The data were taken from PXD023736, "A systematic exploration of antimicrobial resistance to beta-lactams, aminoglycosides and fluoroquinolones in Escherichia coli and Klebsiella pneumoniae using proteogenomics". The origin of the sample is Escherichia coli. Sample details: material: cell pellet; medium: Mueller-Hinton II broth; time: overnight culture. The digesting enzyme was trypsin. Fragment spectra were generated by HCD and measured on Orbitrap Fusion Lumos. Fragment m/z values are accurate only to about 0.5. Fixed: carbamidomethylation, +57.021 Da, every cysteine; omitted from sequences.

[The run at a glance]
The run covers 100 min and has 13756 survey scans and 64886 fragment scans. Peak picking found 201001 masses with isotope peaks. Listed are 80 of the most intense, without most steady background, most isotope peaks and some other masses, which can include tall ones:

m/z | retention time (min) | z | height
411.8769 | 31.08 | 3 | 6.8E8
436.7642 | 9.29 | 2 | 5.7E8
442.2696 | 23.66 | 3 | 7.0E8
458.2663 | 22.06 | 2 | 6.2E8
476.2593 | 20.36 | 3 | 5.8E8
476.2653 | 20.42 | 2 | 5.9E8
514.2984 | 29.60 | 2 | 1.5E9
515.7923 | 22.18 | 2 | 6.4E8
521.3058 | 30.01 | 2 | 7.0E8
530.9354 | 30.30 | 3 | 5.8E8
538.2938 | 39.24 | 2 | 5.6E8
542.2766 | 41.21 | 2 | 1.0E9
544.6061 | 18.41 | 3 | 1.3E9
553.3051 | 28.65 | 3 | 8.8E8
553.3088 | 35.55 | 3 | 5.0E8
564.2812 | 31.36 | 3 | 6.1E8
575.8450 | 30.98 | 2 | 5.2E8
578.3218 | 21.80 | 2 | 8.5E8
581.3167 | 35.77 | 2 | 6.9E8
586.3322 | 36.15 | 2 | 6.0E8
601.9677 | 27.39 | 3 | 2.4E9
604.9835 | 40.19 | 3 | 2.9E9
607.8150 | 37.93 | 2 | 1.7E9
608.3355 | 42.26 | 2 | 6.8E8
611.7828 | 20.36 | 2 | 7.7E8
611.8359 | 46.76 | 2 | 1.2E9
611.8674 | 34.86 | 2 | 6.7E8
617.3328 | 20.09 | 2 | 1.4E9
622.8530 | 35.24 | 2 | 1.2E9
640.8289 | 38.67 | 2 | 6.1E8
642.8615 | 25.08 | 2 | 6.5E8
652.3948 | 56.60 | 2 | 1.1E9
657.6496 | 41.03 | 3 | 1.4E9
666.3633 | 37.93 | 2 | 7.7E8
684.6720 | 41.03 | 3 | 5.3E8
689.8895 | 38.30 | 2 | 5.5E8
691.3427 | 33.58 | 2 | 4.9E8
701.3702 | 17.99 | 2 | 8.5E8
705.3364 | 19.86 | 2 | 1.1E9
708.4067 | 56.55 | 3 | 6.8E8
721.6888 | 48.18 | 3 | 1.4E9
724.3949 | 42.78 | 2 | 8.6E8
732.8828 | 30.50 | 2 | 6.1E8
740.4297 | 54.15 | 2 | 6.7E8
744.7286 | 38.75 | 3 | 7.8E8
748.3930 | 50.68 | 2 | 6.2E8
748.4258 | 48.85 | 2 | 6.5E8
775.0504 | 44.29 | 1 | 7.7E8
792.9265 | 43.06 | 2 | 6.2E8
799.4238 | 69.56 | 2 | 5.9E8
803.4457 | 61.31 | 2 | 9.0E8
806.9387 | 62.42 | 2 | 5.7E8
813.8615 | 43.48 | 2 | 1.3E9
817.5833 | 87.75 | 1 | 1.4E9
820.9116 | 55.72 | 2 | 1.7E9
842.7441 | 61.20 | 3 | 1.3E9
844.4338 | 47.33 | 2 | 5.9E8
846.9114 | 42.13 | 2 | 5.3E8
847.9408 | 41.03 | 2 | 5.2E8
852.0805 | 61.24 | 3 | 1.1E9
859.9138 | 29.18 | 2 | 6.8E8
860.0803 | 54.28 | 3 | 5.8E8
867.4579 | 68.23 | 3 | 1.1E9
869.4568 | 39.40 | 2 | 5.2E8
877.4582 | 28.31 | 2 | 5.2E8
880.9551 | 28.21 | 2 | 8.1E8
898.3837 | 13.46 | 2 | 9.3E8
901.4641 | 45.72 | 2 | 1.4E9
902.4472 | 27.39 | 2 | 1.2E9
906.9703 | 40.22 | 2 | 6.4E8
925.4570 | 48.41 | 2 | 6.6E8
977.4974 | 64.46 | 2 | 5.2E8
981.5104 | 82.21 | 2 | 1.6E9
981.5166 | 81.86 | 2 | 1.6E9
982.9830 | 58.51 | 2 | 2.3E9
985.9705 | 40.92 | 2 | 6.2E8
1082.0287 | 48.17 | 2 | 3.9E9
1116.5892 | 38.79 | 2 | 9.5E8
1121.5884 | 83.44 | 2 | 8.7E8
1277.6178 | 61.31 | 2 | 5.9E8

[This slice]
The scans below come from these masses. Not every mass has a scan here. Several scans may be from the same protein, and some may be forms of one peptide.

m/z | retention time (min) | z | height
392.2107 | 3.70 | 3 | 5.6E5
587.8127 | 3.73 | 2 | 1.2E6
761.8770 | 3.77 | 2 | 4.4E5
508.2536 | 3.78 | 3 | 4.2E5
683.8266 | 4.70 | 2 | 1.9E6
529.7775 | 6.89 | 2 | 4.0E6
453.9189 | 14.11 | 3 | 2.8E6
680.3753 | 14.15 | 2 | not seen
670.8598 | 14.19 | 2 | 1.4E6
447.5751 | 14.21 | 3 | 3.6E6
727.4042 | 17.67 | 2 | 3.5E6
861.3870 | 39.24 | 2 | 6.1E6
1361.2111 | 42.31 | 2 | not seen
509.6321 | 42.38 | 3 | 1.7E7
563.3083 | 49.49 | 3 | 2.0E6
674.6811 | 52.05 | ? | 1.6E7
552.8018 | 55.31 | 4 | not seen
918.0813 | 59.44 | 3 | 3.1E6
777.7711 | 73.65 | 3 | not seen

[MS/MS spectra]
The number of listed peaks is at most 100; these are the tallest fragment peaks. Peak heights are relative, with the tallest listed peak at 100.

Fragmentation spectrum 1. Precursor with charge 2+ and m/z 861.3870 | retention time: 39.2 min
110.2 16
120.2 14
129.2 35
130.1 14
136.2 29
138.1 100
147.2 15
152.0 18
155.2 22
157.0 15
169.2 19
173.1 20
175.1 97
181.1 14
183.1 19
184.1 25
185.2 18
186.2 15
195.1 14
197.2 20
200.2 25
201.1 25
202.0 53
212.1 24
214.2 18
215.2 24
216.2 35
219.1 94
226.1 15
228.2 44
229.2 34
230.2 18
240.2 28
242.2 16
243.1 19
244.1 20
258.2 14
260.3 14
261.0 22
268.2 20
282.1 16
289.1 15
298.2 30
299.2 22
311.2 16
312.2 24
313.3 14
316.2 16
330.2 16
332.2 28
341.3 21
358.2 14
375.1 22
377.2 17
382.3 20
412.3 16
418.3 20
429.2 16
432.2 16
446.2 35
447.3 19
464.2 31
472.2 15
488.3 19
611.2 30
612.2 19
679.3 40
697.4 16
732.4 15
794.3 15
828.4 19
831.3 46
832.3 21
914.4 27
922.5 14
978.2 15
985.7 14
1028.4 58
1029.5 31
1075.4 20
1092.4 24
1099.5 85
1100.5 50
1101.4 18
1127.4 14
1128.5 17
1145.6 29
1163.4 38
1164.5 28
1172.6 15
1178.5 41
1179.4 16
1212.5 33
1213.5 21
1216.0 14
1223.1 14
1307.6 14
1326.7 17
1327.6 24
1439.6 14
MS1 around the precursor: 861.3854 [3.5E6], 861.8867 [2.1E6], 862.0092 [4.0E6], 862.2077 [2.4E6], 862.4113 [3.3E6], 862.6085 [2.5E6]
Interpreted peaks: 175.1: y1 +R, 377.2: y3 +SD, 464.2: y4 +S, 611.2: y5 +F, 831.3: y7 +GY, 1092.4: y9 +NM[+15.9949], 1163.4: y10 +A, 219.1: b2 +AM[+15.9949], 332.2: b3 +L, 446.2: b4 +N, 1075.4: y9-NH3, 429.2: b4-NH3, 1327.6: b12-H2O, 418.3: a4, 120.2: imm(F), 136.2: imm(Y), 832.3: y7 M+1, 1164.5: y10 M+1
Candidate: AM[+15.9949]LNIANM[+15.9949]GYFSSDR 99%
Protein: Glycogen phosphorylase (glgP, P0AC86)

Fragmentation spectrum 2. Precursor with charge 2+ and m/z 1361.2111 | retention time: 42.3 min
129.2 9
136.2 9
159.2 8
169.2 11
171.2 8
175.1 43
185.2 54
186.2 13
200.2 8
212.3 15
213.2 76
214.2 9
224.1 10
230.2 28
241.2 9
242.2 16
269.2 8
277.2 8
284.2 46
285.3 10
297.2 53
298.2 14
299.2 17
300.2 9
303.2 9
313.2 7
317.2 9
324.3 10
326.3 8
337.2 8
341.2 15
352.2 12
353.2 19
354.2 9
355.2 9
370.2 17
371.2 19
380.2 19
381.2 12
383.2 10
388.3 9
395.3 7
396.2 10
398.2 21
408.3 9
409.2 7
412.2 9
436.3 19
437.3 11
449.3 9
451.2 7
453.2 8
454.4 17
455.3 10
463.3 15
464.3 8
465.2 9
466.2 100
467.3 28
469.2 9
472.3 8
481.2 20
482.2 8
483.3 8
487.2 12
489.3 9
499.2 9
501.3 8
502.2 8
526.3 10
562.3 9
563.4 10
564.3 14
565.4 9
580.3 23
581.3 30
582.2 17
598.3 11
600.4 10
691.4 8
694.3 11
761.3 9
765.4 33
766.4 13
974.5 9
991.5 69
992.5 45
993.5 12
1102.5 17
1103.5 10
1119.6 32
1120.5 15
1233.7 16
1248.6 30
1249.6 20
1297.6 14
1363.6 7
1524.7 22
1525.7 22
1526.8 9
Interpreted peaks: 175.1: y1 +R, 303.2: y2 +K, 466.2: y3 +Y, 581.3: y4 +D, 694.3: y5 +I, 765.4: y6 +A, 991.5: y8 +PE, 1119.6: y9 +Q, 1248.6: y10 +E, 1524.7: y12 +YL, 213.2: b2 +VI, 284.2: b3 +A, 371.2: b4 +S, 472.3: b5 +T, 600.4: b6 +Q, 564.3: y4-NH3, 974.5: y8-NH3, 1102.5: y9-NH3, 353.2: b4-H2O, 185.2: a2, 467.3: y3 M+1, 766.4: y6 M+1, 992.5: y8 M+1, 1103.5: y9-NH3 M+1, 1120.5: y9 M+1, 1249.6: y10 M+1, 1525.7: y12 M+1
Candidate: VIASTQPAQTTVYLEQPEAIDYKR 99%
Protein: Cytosine deaminase (codA, P25524)

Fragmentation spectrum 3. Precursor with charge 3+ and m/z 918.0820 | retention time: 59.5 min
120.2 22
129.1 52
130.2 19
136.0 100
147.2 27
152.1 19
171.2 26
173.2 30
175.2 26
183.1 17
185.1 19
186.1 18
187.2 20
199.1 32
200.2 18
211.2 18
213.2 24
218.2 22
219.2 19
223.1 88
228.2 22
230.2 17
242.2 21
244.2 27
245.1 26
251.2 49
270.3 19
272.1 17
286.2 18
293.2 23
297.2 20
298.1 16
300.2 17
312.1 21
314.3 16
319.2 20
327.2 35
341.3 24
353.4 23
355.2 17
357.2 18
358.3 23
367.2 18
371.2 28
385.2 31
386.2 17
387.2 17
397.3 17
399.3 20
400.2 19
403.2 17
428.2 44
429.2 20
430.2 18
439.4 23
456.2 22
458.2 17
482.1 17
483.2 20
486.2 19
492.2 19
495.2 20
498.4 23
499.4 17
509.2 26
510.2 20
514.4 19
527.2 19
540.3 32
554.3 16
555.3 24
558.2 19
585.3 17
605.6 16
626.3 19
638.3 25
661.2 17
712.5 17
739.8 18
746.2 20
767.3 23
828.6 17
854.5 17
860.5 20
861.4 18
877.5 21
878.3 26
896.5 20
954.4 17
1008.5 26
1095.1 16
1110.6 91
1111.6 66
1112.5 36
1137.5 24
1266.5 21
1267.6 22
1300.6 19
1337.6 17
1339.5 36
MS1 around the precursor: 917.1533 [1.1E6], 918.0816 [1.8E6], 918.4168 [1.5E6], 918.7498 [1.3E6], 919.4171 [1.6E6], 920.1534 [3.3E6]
Interpreted peaks: 147.2: y1 +K, 218.2: y2 +A, 319.2: y3 +T, 509.2: y4 +W[+3.9949], 638.3: y5 +E, 767.3: y6 +E, 1008.5: y8 +LQ, 1137.5: y9 +E, 1300.6: y10 +Y, 251.2: b2 +SY, 1339.5: b11, 129.1: y1-H2O, 492.2: y4-NH3, 223.1: a2, 136.0: imm(Y)
Candidate: SYVDCQDKVDELYELQEEW[+3.9949]TAK 90%
Protein: Glycogen phosphorylase (glgP, P0AC86)

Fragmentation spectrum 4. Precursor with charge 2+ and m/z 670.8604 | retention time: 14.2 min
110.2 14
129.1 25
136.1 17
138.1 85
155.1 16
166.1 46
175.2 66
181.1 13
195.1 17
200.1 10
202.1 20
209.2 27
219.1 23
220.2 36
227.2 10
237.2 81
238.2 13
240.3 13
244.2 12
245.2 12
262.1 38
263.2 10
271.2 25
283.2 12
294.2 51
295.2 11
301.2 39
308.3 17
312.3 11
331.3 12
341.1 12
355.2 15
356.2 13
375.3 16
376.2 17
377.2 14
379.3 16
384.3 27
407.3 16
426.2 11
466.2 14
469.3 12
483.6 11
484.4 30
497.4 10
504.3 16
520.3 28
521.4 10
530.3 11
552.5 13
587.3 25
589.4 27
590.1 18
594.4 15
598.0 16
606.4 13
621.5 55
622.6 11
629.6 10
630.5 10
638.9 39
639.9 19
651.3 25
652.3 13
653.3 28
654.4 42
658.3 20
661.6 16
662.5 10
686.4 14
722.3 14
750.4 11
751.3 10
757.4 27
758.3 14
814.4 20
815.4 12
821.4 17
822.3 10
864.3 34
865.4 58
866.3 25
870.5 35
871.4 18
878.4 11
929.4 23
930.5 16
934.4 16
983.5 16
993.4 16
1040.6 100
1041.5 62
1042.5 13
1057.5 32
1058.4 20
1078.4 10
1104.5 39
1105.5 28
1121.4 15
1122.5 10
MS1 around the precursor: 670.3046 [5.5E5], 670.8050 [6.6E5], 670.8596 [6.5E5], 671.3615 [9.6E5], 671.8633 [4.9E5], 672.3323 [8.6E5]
Interpreted peaks: 175.2: y1 +R, 594.4: y5, 722.3: y6 +Q, 821.4: y7 +V, 934.4: y8 +L, 1104.5: y10 +GL, 621.5: y11 2+ +H, 237.2: b2 +VH, 294.2: b3 +G, 407.3: b4 +L, 520.3: b5 +L, 271.2: y2-H2O, 219.1: b2-H2O, 209.2: a2, 379.3: a4, 110.2: imm(H), 521.4: b5 M+1, 822.3: y7 M+1, 1105.5: y10 M+1
Candidate: VHGLLVQSM[+15.9949]ANR 99%
Protein: Protein lysine acetyltransferase (yfiQ, A0A9Q6ZQ13)

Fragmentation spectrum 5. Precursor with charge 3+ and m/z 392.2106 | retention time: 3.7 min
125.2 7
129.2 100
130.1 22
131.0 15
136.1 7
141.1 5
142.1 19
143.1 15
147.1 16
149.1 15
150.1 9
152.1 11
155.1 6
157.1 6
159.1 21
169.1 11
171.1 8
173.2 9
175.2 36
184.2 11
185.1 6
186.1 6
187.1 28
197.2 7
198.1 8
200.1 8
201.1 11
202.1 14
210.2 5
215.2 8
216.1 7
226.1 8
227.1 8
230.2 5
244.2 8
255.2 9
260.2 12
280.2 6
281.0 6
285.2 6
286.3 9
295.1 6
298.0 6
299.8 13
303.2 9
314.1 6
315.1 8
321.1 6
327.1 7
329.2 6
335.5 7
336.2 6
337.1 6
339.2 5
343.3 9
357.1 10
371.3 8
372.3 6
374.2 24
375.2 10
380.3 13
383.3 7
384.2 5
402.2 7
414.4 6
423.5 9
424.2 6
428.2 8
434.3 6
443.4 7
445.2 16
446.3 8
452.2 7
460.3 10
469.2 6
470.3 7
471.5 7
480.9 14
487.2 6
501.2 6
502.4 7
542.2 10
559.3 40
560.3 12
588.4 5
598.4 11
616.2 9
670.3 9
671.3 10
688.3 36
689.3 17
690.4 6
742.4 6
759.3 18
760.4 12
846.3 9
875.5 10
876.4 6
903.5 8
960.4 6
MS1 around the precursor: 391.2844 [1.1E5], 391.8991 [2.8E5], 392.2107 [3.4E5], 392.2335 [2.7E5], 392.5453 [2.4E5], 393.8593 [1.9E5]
Interpreted peaks: 175.2: y1 +R, 303.2: y2 +K, 152.1: y2 2+, 374.2: y3 +A, 445.2: y4 +A, 559.3: y5 +N, 688.3: y6 +E, 759.3: y7 +A, 380.3: y7 2+, 846.3: y8 +S, 903.5: y9 +G, 452.2: y9 2+, 960.4: y10 +G, 480.9: y10 2+, 215.2: b2 +LT, 329.2: b4 +GG, 487.2: b6 +SA, 616.2: b7 +E, 157.1: y1-H2O, 285.2: y2-H2O, 542.2: y5-NH3, 670.3: y6-H2O, 671.3: y6-NH3, 469.2: b6-H2O, 187.1: a2, 244.2: b6 2+ or a3, 560.3: y5 M+1, 689.3: y6 M+1
Candidate: LTGGSAENAAKR 99%
Protein: 2-dehydro-3-deoxygluconokinase (kdgK, A0A0H3JQ30)

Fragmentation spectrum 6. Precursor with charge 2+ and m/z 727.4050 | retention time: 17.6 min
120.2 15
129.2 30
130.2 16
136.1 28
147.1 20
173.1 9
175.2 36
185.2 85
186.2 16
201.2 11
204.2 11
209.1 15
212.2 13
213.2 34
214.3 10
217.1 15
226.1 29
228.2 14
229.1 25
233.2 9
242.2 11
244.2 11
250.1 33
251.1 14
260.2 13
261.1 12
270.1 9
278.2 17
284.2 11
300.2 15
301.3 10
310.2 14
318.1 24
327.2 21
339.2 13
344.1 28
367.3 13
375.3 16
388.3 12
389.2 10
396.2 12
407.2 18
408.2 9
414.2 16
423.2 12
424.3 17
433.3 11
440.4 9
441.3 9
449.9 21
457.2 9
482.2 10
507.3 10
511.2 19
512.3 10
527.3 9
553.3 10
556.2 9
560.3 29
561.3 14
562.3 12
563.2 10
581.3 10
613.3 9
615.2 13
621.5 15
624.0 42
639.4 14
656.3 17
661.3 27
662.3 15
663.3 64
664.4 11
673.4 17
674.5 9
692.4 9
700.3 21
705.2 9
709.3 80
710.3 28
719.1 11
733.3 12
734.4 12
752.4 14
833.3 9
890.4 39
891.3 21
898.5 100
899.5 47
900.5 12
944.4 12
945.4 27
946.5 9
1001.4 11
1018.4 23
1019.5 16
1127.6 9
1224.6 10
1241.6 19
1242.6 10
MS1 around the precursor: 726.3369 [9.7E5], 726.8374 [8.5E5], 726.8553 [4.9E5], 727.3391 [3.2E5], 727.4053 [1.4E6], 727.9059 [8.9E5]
Interpreted peaks: 147.1: y1 +K, 260.2: y2 +L, 388.3: y3 +K, 560.3: y5 +GD, 673.4: y6 +I, 898.5: y8 +PQ, 449.9: y8 2+, 1127.6: y10 +ND, 1241.6: y11 +N, 621.5: y11 2+, 213.2: b2 +VI, 327.2: b3 +N, 556.2: b5 +ND, 129.2: y1-H2O, 242.2: y2-H2O, 310.2: b3-NH3, 423.2: b4-H2O, 424.3: b4-NH3, 185.2: a2, 561.3: y5 M+1, 674.5: y6 M+1, 899.5: y8 M+1, 1242.6: y11 M+1
Candidate: VINNDPQIGDKLK 99%
Protein: Glycogen phosphorylase (glgP, P0AC86)

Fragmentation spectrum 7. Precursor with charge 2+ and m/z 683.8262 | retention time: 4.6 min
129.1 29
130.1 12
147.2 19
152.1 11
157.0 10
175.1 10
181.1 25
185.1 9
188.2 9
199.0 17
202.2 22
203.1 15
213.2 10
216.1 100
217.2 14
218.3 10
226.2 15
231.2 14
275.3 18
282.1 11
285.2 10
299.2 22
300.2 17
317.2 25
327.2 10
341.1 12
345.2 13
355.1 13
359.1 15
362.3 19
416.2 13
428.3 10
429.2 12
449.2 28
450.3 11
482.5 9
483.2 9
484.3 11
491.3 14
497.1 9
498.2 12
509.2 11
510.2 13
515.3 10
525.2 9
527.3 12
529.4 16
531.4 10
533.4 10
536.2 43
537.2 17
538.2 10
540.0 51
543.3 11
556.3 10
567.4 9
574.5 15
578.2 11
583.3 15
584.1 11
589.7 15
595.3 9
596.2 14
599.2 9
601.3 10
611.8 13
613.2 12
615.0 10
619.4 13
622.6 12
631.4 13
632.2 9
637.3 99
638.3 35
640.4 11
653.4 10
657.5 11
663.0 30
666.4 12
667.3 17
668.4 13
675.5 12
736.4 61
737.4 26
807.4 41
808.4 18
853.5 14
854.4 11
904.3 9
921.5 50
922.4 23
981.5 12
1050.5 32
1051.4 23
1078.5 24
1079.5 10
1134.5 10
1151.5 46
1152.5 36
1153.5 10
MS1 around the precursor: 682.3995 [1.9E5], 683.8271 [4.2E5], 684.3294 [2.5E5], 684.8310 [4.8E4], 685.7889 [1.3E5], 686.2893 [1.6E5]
Interpreted peaks: 147.2: y1 +K, 275.3: y3 +GA, 362.3: y4 +S, 449.2: y5 +S, 536.2: y6 +S, 637.3: y7 +T, 736.4: y8 +V, 807.4: y9 +A, 921.5: y10 +N, 1050.5: y11 +E, 1151.5: y12 +T, 216.1: b2 +SQ, 317.2: b3 +T, 129.1: y1-H2O, 345.2: y4-NH3, 1134.5: y12-NH3, 199.0: b2-NH3, 299.2: b3-H2O, 428.3: b4-H2O, 429.2: b4-NH3, 543.3: b5-NH3, 613.2: b6-H2O, 188.2: a2, 631.4: b6 or y13-H2O 2+, 450.3: y5 M+1, 537.2: y6 M+1, 638.3: y7 M+1, 737.4: y8 M+1, 808.4: y9 M+1, 922.4: y10 M+1, 1051.4: y11 M+1, 1152.5: y12 M+1
Candidate: SQTENAVTSSSGAK 99%
Protein: Replication regulatory protein repA2 (repA2, Q7BSX2)

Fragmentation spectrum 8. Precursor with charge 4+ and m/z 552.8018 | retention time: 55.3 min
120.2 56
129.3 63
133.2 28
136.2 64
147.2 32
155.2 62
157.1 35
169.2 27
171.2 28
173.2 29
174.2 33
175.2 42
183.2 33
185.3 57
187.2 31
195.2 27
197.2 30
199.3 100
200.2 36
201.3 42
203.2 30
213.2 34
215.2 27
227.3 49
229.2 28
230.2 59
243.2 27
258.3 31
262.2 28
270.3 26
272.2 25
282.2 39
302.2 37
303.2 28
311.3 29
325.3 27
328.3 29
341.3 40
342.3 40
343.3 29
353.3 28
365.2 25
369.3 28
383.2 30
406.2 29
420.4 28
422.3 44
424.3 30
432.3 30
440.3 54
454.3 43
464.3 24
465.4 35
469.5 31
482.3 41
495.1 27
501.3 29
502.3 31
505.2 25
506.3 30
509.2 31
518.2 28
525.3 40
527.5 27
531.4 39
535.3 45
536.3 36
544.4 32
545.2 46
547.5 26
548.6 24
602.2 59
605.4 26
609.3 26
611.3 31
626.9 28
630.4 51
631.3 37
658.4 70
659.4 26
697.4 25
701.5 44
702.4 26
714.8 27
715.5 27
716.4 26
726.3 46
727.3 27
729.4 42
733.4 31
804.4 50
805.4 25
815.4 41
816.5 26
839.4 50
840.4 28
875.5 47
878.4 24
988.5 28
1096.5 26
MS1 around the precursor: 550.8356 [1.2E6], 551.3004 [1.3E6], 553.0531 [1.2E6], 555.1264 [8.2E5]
Interpreted peaks: 175.2: y1 +R, 173.2: y3 2+ +LG, 482.3: y4 +H, 611.3: y5 +E, 726.3: y6 +D, 839.4: y7 +L, 420.4: y7 2+, 505.2: y9 2+ +AV, 1096.5: y10 +S, 605.4: y11 2+ +L, 697.4: y13 2+ +PS, 174.2: b2 2+ +RW[+3.9949], 531.4: b4 +LA, 630.4: b5 +V, 701.5: b6 +A, 815.4: b7 +N, 157.1: y1-H2O, 464.3: y4-H2O, 626.9: b12-H2O 2+, 432.3: a3, 702.4: b6 M+1, 727.3: y6 M+1, 816.5: b7 M+1, 840.4: y7 M+1
Candidate: RW[+3.9949]LAVANPSLSAVLDEHLGR 80%
Protein: Glycogen phosphorylase (glgP, P0AC86), if the peptide is right

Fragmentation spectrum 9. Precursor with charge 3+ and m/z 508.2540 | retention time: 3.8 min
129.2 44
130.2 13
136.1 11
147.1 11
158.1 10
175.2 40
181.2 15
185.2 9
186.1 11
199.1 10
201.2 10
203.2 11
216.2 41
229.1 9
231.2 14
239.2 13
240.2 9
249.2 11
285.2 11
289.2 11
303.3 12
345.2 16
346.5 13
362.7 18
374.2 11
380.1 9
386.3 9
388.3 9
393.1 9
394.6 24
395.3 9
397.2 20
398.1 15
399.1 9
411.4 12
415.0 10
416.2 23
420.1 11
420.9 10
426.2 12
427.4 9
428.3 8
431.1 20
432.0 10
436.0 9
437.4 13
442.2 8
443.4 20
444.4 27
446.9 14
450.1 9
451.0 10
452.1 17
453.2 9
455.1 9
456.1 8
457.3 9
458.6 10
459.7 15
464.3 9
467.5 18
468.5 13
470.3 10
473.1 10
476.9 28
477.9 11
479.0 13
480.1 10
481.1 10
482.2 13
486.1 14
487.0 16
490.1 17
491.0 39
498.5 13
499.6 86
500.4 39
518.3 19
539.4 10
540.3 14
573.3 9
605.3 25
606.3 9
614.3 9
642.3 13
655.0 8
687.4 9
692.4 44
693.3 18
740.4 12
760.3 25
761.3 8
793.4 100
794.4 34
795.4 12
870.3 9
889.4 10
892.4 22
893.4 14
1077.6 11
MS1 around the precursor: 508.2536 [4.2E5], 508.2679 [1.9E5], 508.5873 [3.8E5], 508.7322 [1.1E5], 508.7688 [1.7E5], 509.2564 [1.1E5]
Against scan 7, the neutral mass is about 156.10 Da heavier. Shifted by that mass: scan 7's y4 to 518.3 (y5 here), y5 to 605.3 (y6 here), y6 to 692.4 (y7 here), y7 to 793.4 (y8 here), y8 to 892.4 (y9 here).
Interpreted peaks: 175.2: y1 +R, 374.2: y3 +AK, 518.3: y5 +SG, 605.3: y6 +S, 692.4: y7 +S, 793.4: y8 +T, 892.4: y9 +V, 446.9: y9 2+, 482.2: y10 2+ +A, 1077.6: y11 +N, 539.4: y11 2+, 416.2: b8 2+, 459.7: b9 2+ +S, 158.1: y1-NH3, 285.2: y2-H2O, 199.1: b2-NH3, 614.3: b6-NH3, 216.2: b2 or y4 2+, 303.3: y2 or y6 2+, 606.3: y6 M+1, 693.3: y7 M+1, 794.4: y8 M+1, 893.4: y9 M+1
Candidate: SQTENAVTSSSGAKR 99%
Protein: Replication regulatory protein repA2 (repA2, Q7BSX2)

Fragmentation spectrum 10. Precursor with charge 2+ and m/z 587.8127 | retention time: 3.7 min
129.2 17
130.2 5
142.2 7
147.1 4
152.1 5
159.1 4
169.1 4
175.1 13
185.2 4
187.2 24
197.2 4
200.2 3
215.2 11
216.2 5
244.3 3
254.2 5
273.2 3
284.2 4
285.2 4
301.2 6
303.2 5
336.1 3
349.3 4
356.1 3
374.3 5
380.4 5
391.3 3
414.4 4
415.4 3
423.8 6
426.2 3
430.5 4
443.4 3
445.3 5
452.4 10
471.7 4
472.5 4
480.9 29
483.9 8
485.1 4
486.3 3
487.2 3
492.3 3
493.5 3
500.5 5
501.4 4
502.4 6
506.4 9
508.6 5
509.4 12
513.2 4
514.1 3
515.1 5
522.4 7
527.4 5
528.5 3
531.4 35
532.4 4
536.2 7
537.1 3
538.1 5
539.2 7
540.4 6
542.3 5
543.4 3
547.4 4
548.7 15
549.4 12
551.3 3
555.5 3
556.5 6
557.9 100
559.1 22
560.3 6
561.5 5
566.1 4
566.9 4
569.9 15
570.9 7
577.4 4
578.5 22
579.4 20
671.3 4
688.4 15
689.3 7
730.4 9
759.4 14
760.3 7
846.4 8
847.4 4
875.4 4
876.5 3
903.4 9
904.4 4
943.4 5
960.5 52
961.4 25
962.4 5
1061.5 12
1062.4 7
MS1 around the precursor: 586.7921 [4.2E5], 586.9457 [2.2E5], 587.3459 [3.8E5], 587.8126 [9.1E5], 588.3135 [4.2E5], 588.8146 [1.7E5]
The same neutral mass as scan 5, in a different charge state and at about the same time. Shared peaks include scan 5's y4, y6, y7, y8, y9, y9 2+, y10 and y10 2+.
Interpreted peaks: 175.1: y1 +R, 303.2: y2 +K, 374.3: y3 +A, 445.3: y4 +A, 688.4: y6 +EN, 759.4: y7 +A, 846.4: y8 +S, 903.4: y9 +G, 452.4: y9 2+, 960.5: y10 +G, 480.9: y10 2+, 1061.5: y11 +T, 531.4: y11 2+, 215.2: b2 +LT, 730.4: b8, 542.3: y5-NH3, 671.3: y6-NH3, 254.2: b3-H2O, 187.2: a2, 244.3: a3, 301.2: a4, 689.3: y6 M+1, 760.3: y7 M+1, 847.4: y8 M+1, 904.4: y9 M+1, 961.4: y10 M+1, 1062.4: y11 M+1
Candidate: LTGGSAENAAKR 99%
Protein: 2-dehydro-3-deoxygluconokinase (kdgK, A0A0H3JQ30)

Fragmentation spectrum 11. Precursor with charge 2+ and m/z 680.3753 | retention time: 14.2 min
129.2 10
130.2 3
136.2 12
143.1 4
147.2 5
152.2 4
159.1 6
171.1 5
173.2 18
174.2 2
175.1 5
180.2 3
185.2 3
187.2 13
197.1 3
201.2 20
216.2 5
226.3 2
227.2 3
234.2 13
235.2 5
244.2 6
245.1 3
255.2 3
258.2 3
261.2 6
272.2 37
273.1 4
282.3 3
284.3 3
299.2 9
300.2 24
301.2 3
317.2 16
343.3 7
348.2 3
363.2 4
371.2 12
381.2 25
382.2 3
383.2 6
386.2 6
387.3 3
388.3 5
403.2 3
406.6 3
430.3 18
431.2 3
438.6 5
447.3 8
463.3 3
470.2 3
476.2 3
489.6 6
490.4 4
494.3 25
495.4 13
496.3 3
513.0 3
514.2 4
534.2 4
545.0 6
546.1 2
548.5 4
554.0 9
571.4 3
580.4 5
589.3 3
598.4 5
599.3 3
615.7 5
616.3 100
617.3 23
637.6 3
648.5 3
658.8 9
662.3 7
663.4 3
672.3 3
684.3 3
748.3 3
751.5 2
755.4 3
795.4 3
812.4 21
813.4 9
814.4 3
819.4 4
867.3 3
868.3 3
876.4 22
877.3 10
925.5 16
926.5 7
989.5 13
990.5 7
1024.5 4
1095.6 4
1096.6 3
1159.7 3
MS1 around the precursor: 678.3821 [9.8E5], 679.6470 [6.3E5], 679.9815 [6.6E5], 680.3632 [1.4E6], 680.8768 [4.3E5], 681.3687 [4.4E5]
Interpreted peaks: 175.1: y1 +R, 386.2: y3 +PN, 819.4: y7, 876.4: y8 +G, 989.5: y9 +I, 1159.7: y11 +AV, 201.2: b2 +SI, 272.2: b3 +A, 371.2: b4 +V, 173.2: a2, 244.2: a3, 343.3: a4, 877.3: y8 M+1, 990.5: y9 M+1
Candidate: SIAVIGASM[+15.9949]KPNR 99%
Protein: Protein lysine acetyltransferase (yfiQ, A0A9Q6ZQ13)

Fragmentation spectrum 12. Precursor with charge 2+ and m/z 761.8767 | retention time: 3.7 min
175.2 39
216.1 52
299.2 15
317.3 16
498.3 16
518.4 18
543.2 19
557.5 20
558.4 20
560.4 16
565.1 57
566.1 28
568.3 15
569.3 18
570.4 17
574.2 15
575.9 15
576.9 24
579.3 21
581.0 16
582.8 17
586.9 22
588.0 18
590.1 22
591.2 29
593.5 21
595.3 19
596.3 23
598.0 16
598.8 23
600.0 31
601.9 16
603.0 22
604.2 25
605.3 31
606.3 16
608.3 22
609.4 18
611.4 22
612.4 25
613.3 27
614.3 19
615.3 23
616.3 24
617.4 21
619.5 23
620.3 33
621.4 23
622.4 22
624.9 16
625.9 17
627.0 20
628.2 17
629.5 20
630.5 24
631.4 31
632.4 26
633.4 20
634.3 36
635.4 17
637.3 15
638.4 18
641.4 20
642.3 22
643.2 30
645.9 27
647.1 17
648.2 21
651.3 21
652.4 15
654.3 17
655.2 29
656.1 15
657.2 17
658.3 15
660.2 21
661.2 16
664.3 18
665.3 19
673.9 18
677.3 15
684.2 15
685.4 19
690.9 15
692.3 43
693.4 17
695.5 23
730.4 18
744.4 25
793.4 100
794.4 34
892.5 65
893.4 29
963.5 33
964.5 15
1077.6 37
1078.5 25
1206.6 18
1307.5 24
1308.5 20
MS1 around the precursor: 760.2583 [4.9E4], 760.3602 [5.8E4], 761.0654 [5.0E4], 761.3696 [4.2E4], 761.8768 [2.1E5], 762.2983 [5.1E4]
Same neutral mass as scan 9, in a different charge state and at about the same time. Shared peaks include scan 9's y1, y5, y6, y7, y8, y9 and y11.
Interpreted peaks: 175.2: y1 +R, 518.4: y5, 605.3: y6 +S, 692.3: y7 +S, 793.4: y8 +T, 892.5: y9 +V, 963.5: y10 +A, 1077.6: y11 +N, 1206.6: y12 +E, 1307.5: y13 +T, 654.3: y13 2+, 216.1: b2 +SQ, 317.3: b3 +T, 631.4: b6 +ENA, 730.4: b7 +V, 299.2: b3-H2O, 543.2: b5-NH3, 613.3: b6-H2O, 606.3: y6 M+1, 693.4: y7 M+1, 794.4: y8 M+1, 893.4: y9 M+1, 964.5: y10 M+1, 1078.5: y11 M+1, 1308.5: y13 M+1
Candidate: SQTENAVTSSSGAKR 99%
Protein: Replication regulatory protein repA2 (repA2, Q7BSX2)

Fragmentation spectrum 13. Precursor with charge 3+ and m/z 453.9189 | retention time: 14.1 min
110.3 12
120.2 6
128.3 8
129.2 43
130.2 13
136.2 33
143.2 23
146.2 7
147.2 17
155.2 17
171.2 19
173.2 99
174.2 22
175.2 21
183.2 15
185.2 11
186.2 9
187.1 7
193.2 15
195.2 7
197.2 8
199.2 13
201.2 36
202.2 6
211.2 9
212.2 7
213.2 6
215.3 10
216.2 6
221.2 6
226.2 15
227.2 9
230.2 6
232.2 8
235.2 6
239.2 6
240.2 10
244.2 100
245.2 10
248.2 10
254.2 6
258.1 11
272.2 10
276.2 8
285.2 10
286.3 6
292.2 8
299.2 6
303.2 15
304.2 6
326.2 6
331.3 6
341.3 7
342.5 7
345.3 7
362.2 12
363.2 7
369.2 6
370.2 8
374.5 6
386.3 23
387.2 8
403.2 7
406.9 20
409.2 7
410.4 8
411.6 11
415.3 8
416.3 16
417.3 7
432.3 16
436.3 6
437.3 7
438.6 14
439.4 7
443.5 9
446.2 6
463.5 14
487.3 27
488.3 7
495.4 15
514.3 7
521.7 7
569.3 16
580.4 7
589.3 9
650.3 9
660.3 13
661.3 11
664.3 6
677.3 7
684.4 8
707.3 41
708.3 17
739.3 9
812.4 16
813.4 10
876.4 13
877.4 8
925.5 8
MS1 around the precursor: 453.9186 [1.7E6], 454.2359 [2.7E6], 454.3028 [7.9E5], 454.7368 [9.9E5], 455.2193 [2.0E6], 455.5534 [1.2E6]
The same neutral mass as scan 11, in a different charge state and at about the same time. Recurring here: that scan's b2, b3, y3 and y8.
Interpreted peaks: 386.3: y3 +PNR, 514.3: y4 +K, 410.4: y7 2+ +ASM[+15.9949], 876.4: y8 +G, 495.4: y9 2+ +I, 580.4: y11 2+ +AV, 201.2: b2 +SI, 272.2: b3 +A, 183.2: b2-H2O, 254.2: b3-H2O, 173.2: a2, 244.2: a3, 387.2: y3 M+1, 877.4: y8 M+1
Candidate: SIAVIGASM[+15.9949]KPNR 99%
Protein: Protein lysine acetyltransferase (yfiQ, A0A9Q6ZQ13)

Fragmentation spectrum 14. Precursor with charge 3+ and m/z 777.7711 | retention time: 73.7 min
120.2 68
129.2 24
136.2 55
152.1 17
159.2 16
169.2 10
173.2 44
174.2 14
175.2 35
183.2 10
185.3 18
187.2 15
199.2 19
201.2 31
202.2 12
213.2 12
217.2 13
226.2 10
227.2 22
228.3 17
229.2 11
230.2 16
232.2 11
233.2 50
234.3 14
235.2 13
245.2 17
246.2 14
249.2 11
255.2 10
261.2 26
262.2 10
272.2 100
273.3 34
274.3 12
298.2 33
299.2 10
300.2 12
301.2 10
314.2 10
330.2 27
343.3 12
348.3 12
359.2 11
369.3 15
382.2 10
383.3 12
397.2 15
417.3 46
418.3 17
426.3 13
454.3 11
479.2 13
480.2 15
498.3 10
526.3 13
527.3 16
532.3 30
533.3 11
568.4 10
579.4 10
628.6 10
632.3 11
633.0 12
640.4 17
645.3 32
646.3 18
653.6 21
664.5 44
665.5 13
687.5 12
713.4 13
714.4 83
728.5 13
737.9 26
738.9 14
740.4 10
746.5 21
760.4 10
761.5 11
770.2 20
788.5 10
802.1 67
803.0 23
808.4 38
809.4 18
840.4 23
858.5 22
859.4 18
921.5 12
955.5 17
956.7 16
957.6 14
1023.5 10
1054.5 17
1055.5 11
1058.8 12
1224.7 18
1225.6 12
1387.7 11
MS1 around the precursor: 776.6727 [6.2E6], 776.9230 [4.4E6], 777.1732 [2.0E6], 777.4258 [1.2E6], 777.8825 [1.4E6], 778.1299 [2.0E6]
Interpreted peaks: none made
Candidate: unassigned

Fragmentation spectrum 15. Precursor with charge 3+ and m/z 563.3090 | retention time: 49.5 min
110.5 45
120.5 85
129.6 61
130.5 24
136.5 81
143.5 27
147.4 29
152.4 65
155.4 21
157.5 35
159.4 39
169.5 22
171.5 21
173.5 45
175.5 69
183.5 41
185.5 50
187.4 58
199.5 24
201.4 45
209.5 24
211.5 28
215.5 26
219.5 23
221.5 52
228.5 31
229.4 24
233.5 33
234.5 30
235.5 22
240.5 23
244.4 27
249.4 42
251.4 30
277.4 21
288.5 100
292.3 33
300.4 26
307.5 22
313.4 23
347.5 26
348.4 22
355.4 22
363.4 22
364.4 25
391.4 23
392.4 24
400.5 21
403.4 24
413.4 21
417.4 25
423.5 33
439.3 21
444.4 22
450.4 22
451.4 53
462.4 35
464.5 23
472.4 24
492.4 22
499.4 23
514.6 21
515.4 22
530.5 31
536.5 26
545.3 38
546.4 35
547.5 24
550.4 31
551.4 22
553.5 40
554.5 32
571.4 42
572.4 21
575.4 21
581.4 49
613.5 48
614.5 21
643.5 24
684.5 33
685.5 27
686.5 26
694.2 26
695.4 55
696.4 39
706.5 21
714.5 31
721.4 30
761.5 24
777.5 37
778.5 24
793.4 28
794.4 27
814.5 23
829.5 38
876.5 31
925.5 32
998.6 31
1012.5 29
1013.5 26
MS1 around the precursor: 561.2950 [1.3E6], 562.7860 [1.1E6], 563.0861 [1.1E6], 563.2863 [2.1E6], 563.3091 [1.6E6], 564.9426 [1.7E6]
Interpreted peaks: 175.5: y1 +R, 288.5: y2 +L, 403.4: y3 +D, 613.5: y5 +PL, 464.5: y8 2+ +ISN, 695.4: y13 2+, 187.4: b2 +DA, 300.4: b3 +L, 761.5: b8, 159.4: a2, 110.5: imm(H), 614.5: y5 M+1
Candidate: DALPGHVAISNPLDLR 99%
Protein: Protein lysine acetyltransferase (yfiQ, A0A9Q6ZQ13)

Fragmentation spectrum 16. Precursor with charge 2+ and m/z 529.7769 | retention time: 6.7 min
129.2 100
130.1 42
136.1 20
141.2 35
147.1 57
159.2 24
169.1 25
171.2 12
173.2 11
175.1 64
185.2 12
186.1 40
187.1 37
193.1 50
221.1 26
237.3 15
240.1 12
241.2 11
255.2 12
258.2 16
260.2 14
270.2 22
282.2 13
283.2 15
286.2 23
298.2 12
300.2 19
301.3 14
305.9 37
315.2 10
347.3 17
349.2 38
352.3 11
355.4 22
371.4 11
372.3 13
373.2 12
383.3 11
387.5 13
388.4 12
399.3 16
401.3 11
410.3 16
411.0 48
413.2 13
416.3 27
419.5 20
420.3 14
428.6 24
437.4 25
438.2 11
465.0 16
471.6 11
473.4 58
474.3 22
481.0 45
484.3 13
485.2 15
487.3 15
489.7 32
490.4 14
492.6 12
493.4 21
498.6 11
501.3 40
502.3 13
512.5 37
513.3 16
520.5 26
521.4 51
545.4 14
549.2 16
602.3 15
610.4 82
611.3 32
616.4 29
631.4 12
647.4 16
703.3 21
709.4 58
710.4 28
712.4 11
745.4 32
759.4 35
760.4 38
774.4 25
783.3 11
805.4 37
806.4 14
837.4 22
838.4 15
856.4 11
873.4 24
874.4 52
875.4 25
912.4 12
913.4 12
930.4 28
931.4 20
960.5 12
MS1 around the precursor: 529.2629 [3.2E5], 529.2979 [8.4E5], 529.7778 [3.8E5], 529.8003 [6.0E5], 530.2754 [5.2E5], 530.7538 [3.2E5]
Interpreted peaks: 147.1: y1 +K, 347.3: y3 +AE, 549.2: y5 +SD, 759.4: y7 +PL, 873.4: y8 +N, 437.4: y8 2+, 930.4: y9 +G, 186.1: b2 +KG, 300.2: b3 +N, 712.4: b7, 783.3: b8 +A, 912.4: b9 +E, 129.2: y1-H2O, 169.1: b2-NH3, 282.2: b3-H2O, 283.2: b3-NH3, 931.4: y9 M+1
Candidate: KGNPLSDAEK 99%
Protein: Replication regulatory protein repA2 (repA2, Q7BSX2)

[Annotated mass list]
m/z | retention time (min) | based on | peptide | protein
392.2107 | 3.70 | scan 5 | LTGGSAENAAKR | kdgK
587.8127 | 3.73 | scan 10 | LTGGSAENAAKR | kdgK
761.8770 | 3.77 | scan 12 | SQTENAVTSSSGAKR | repA2
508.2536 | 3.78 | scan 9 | SQTENAVTSSSGAKR | repA2
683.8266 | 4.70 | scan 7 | SQTENAVTSSSGAK | repA2
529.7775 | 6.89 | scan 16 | KGNPLSDAEK | repA2
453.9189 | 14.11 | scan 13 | SIAVIGASM[+15.9949]KPNR | yfiQ
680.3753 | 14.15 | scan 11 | SIAVIGASM[+15.9949]KPNR | yfiQ
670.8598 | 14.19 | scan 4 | VHGLLVQSM[+15.9949]ANR | yfiQ
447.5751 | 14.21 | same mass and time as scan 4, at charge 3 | VHGLLVQSM[+15.9949]ANR | yfiQ
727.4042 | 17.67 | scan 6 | VINNDPQIGDKLK | glgP
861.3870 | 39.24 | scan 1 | AM[+15.9949]LNIANM[+15.9949]GYFSSDR | glgP
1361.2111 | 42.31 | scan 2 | VIASTQPAQTTVYLEQPEAIDYKR | codA
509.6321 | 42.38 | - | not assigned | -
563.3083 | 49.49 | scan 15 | DALPGHVAISNPLDLR | yfiQ
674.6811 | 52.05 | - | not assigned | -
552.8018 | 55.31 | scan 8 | RW[+3.9949]LAVANPSLSAVLDEHLGR (uncertain) | glgP, if the peptide is right
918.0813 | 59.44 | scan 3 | SYVDCQDKVDELYELQEEW[+3.9949]TAK | glgP
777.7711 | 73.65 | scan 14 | not assigned | -

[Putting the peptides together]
- Scans 1, 3 and 6: 3 peptides of Glycogen phosphorylase (glgP, P0AC86). These scans cover residues 611-623 and 762-798 of its 815 residues. Scan 8 may belong here too.
- Scans 4, 11, 13 and 15: 3 peptides of Protein lysine acetyltransferase (yfiQ, A0A9Q6ZQ13). These scans cover residues 14-26, 328-343 and 568-579 of its 886 residues.
- Scans 7, 9, 12 and 16: 3 peptides of Replication regulatory protein repA2 (repA2, Q7BSX2). These scans cover residues 2-16 and 20-29 of its 84 residues.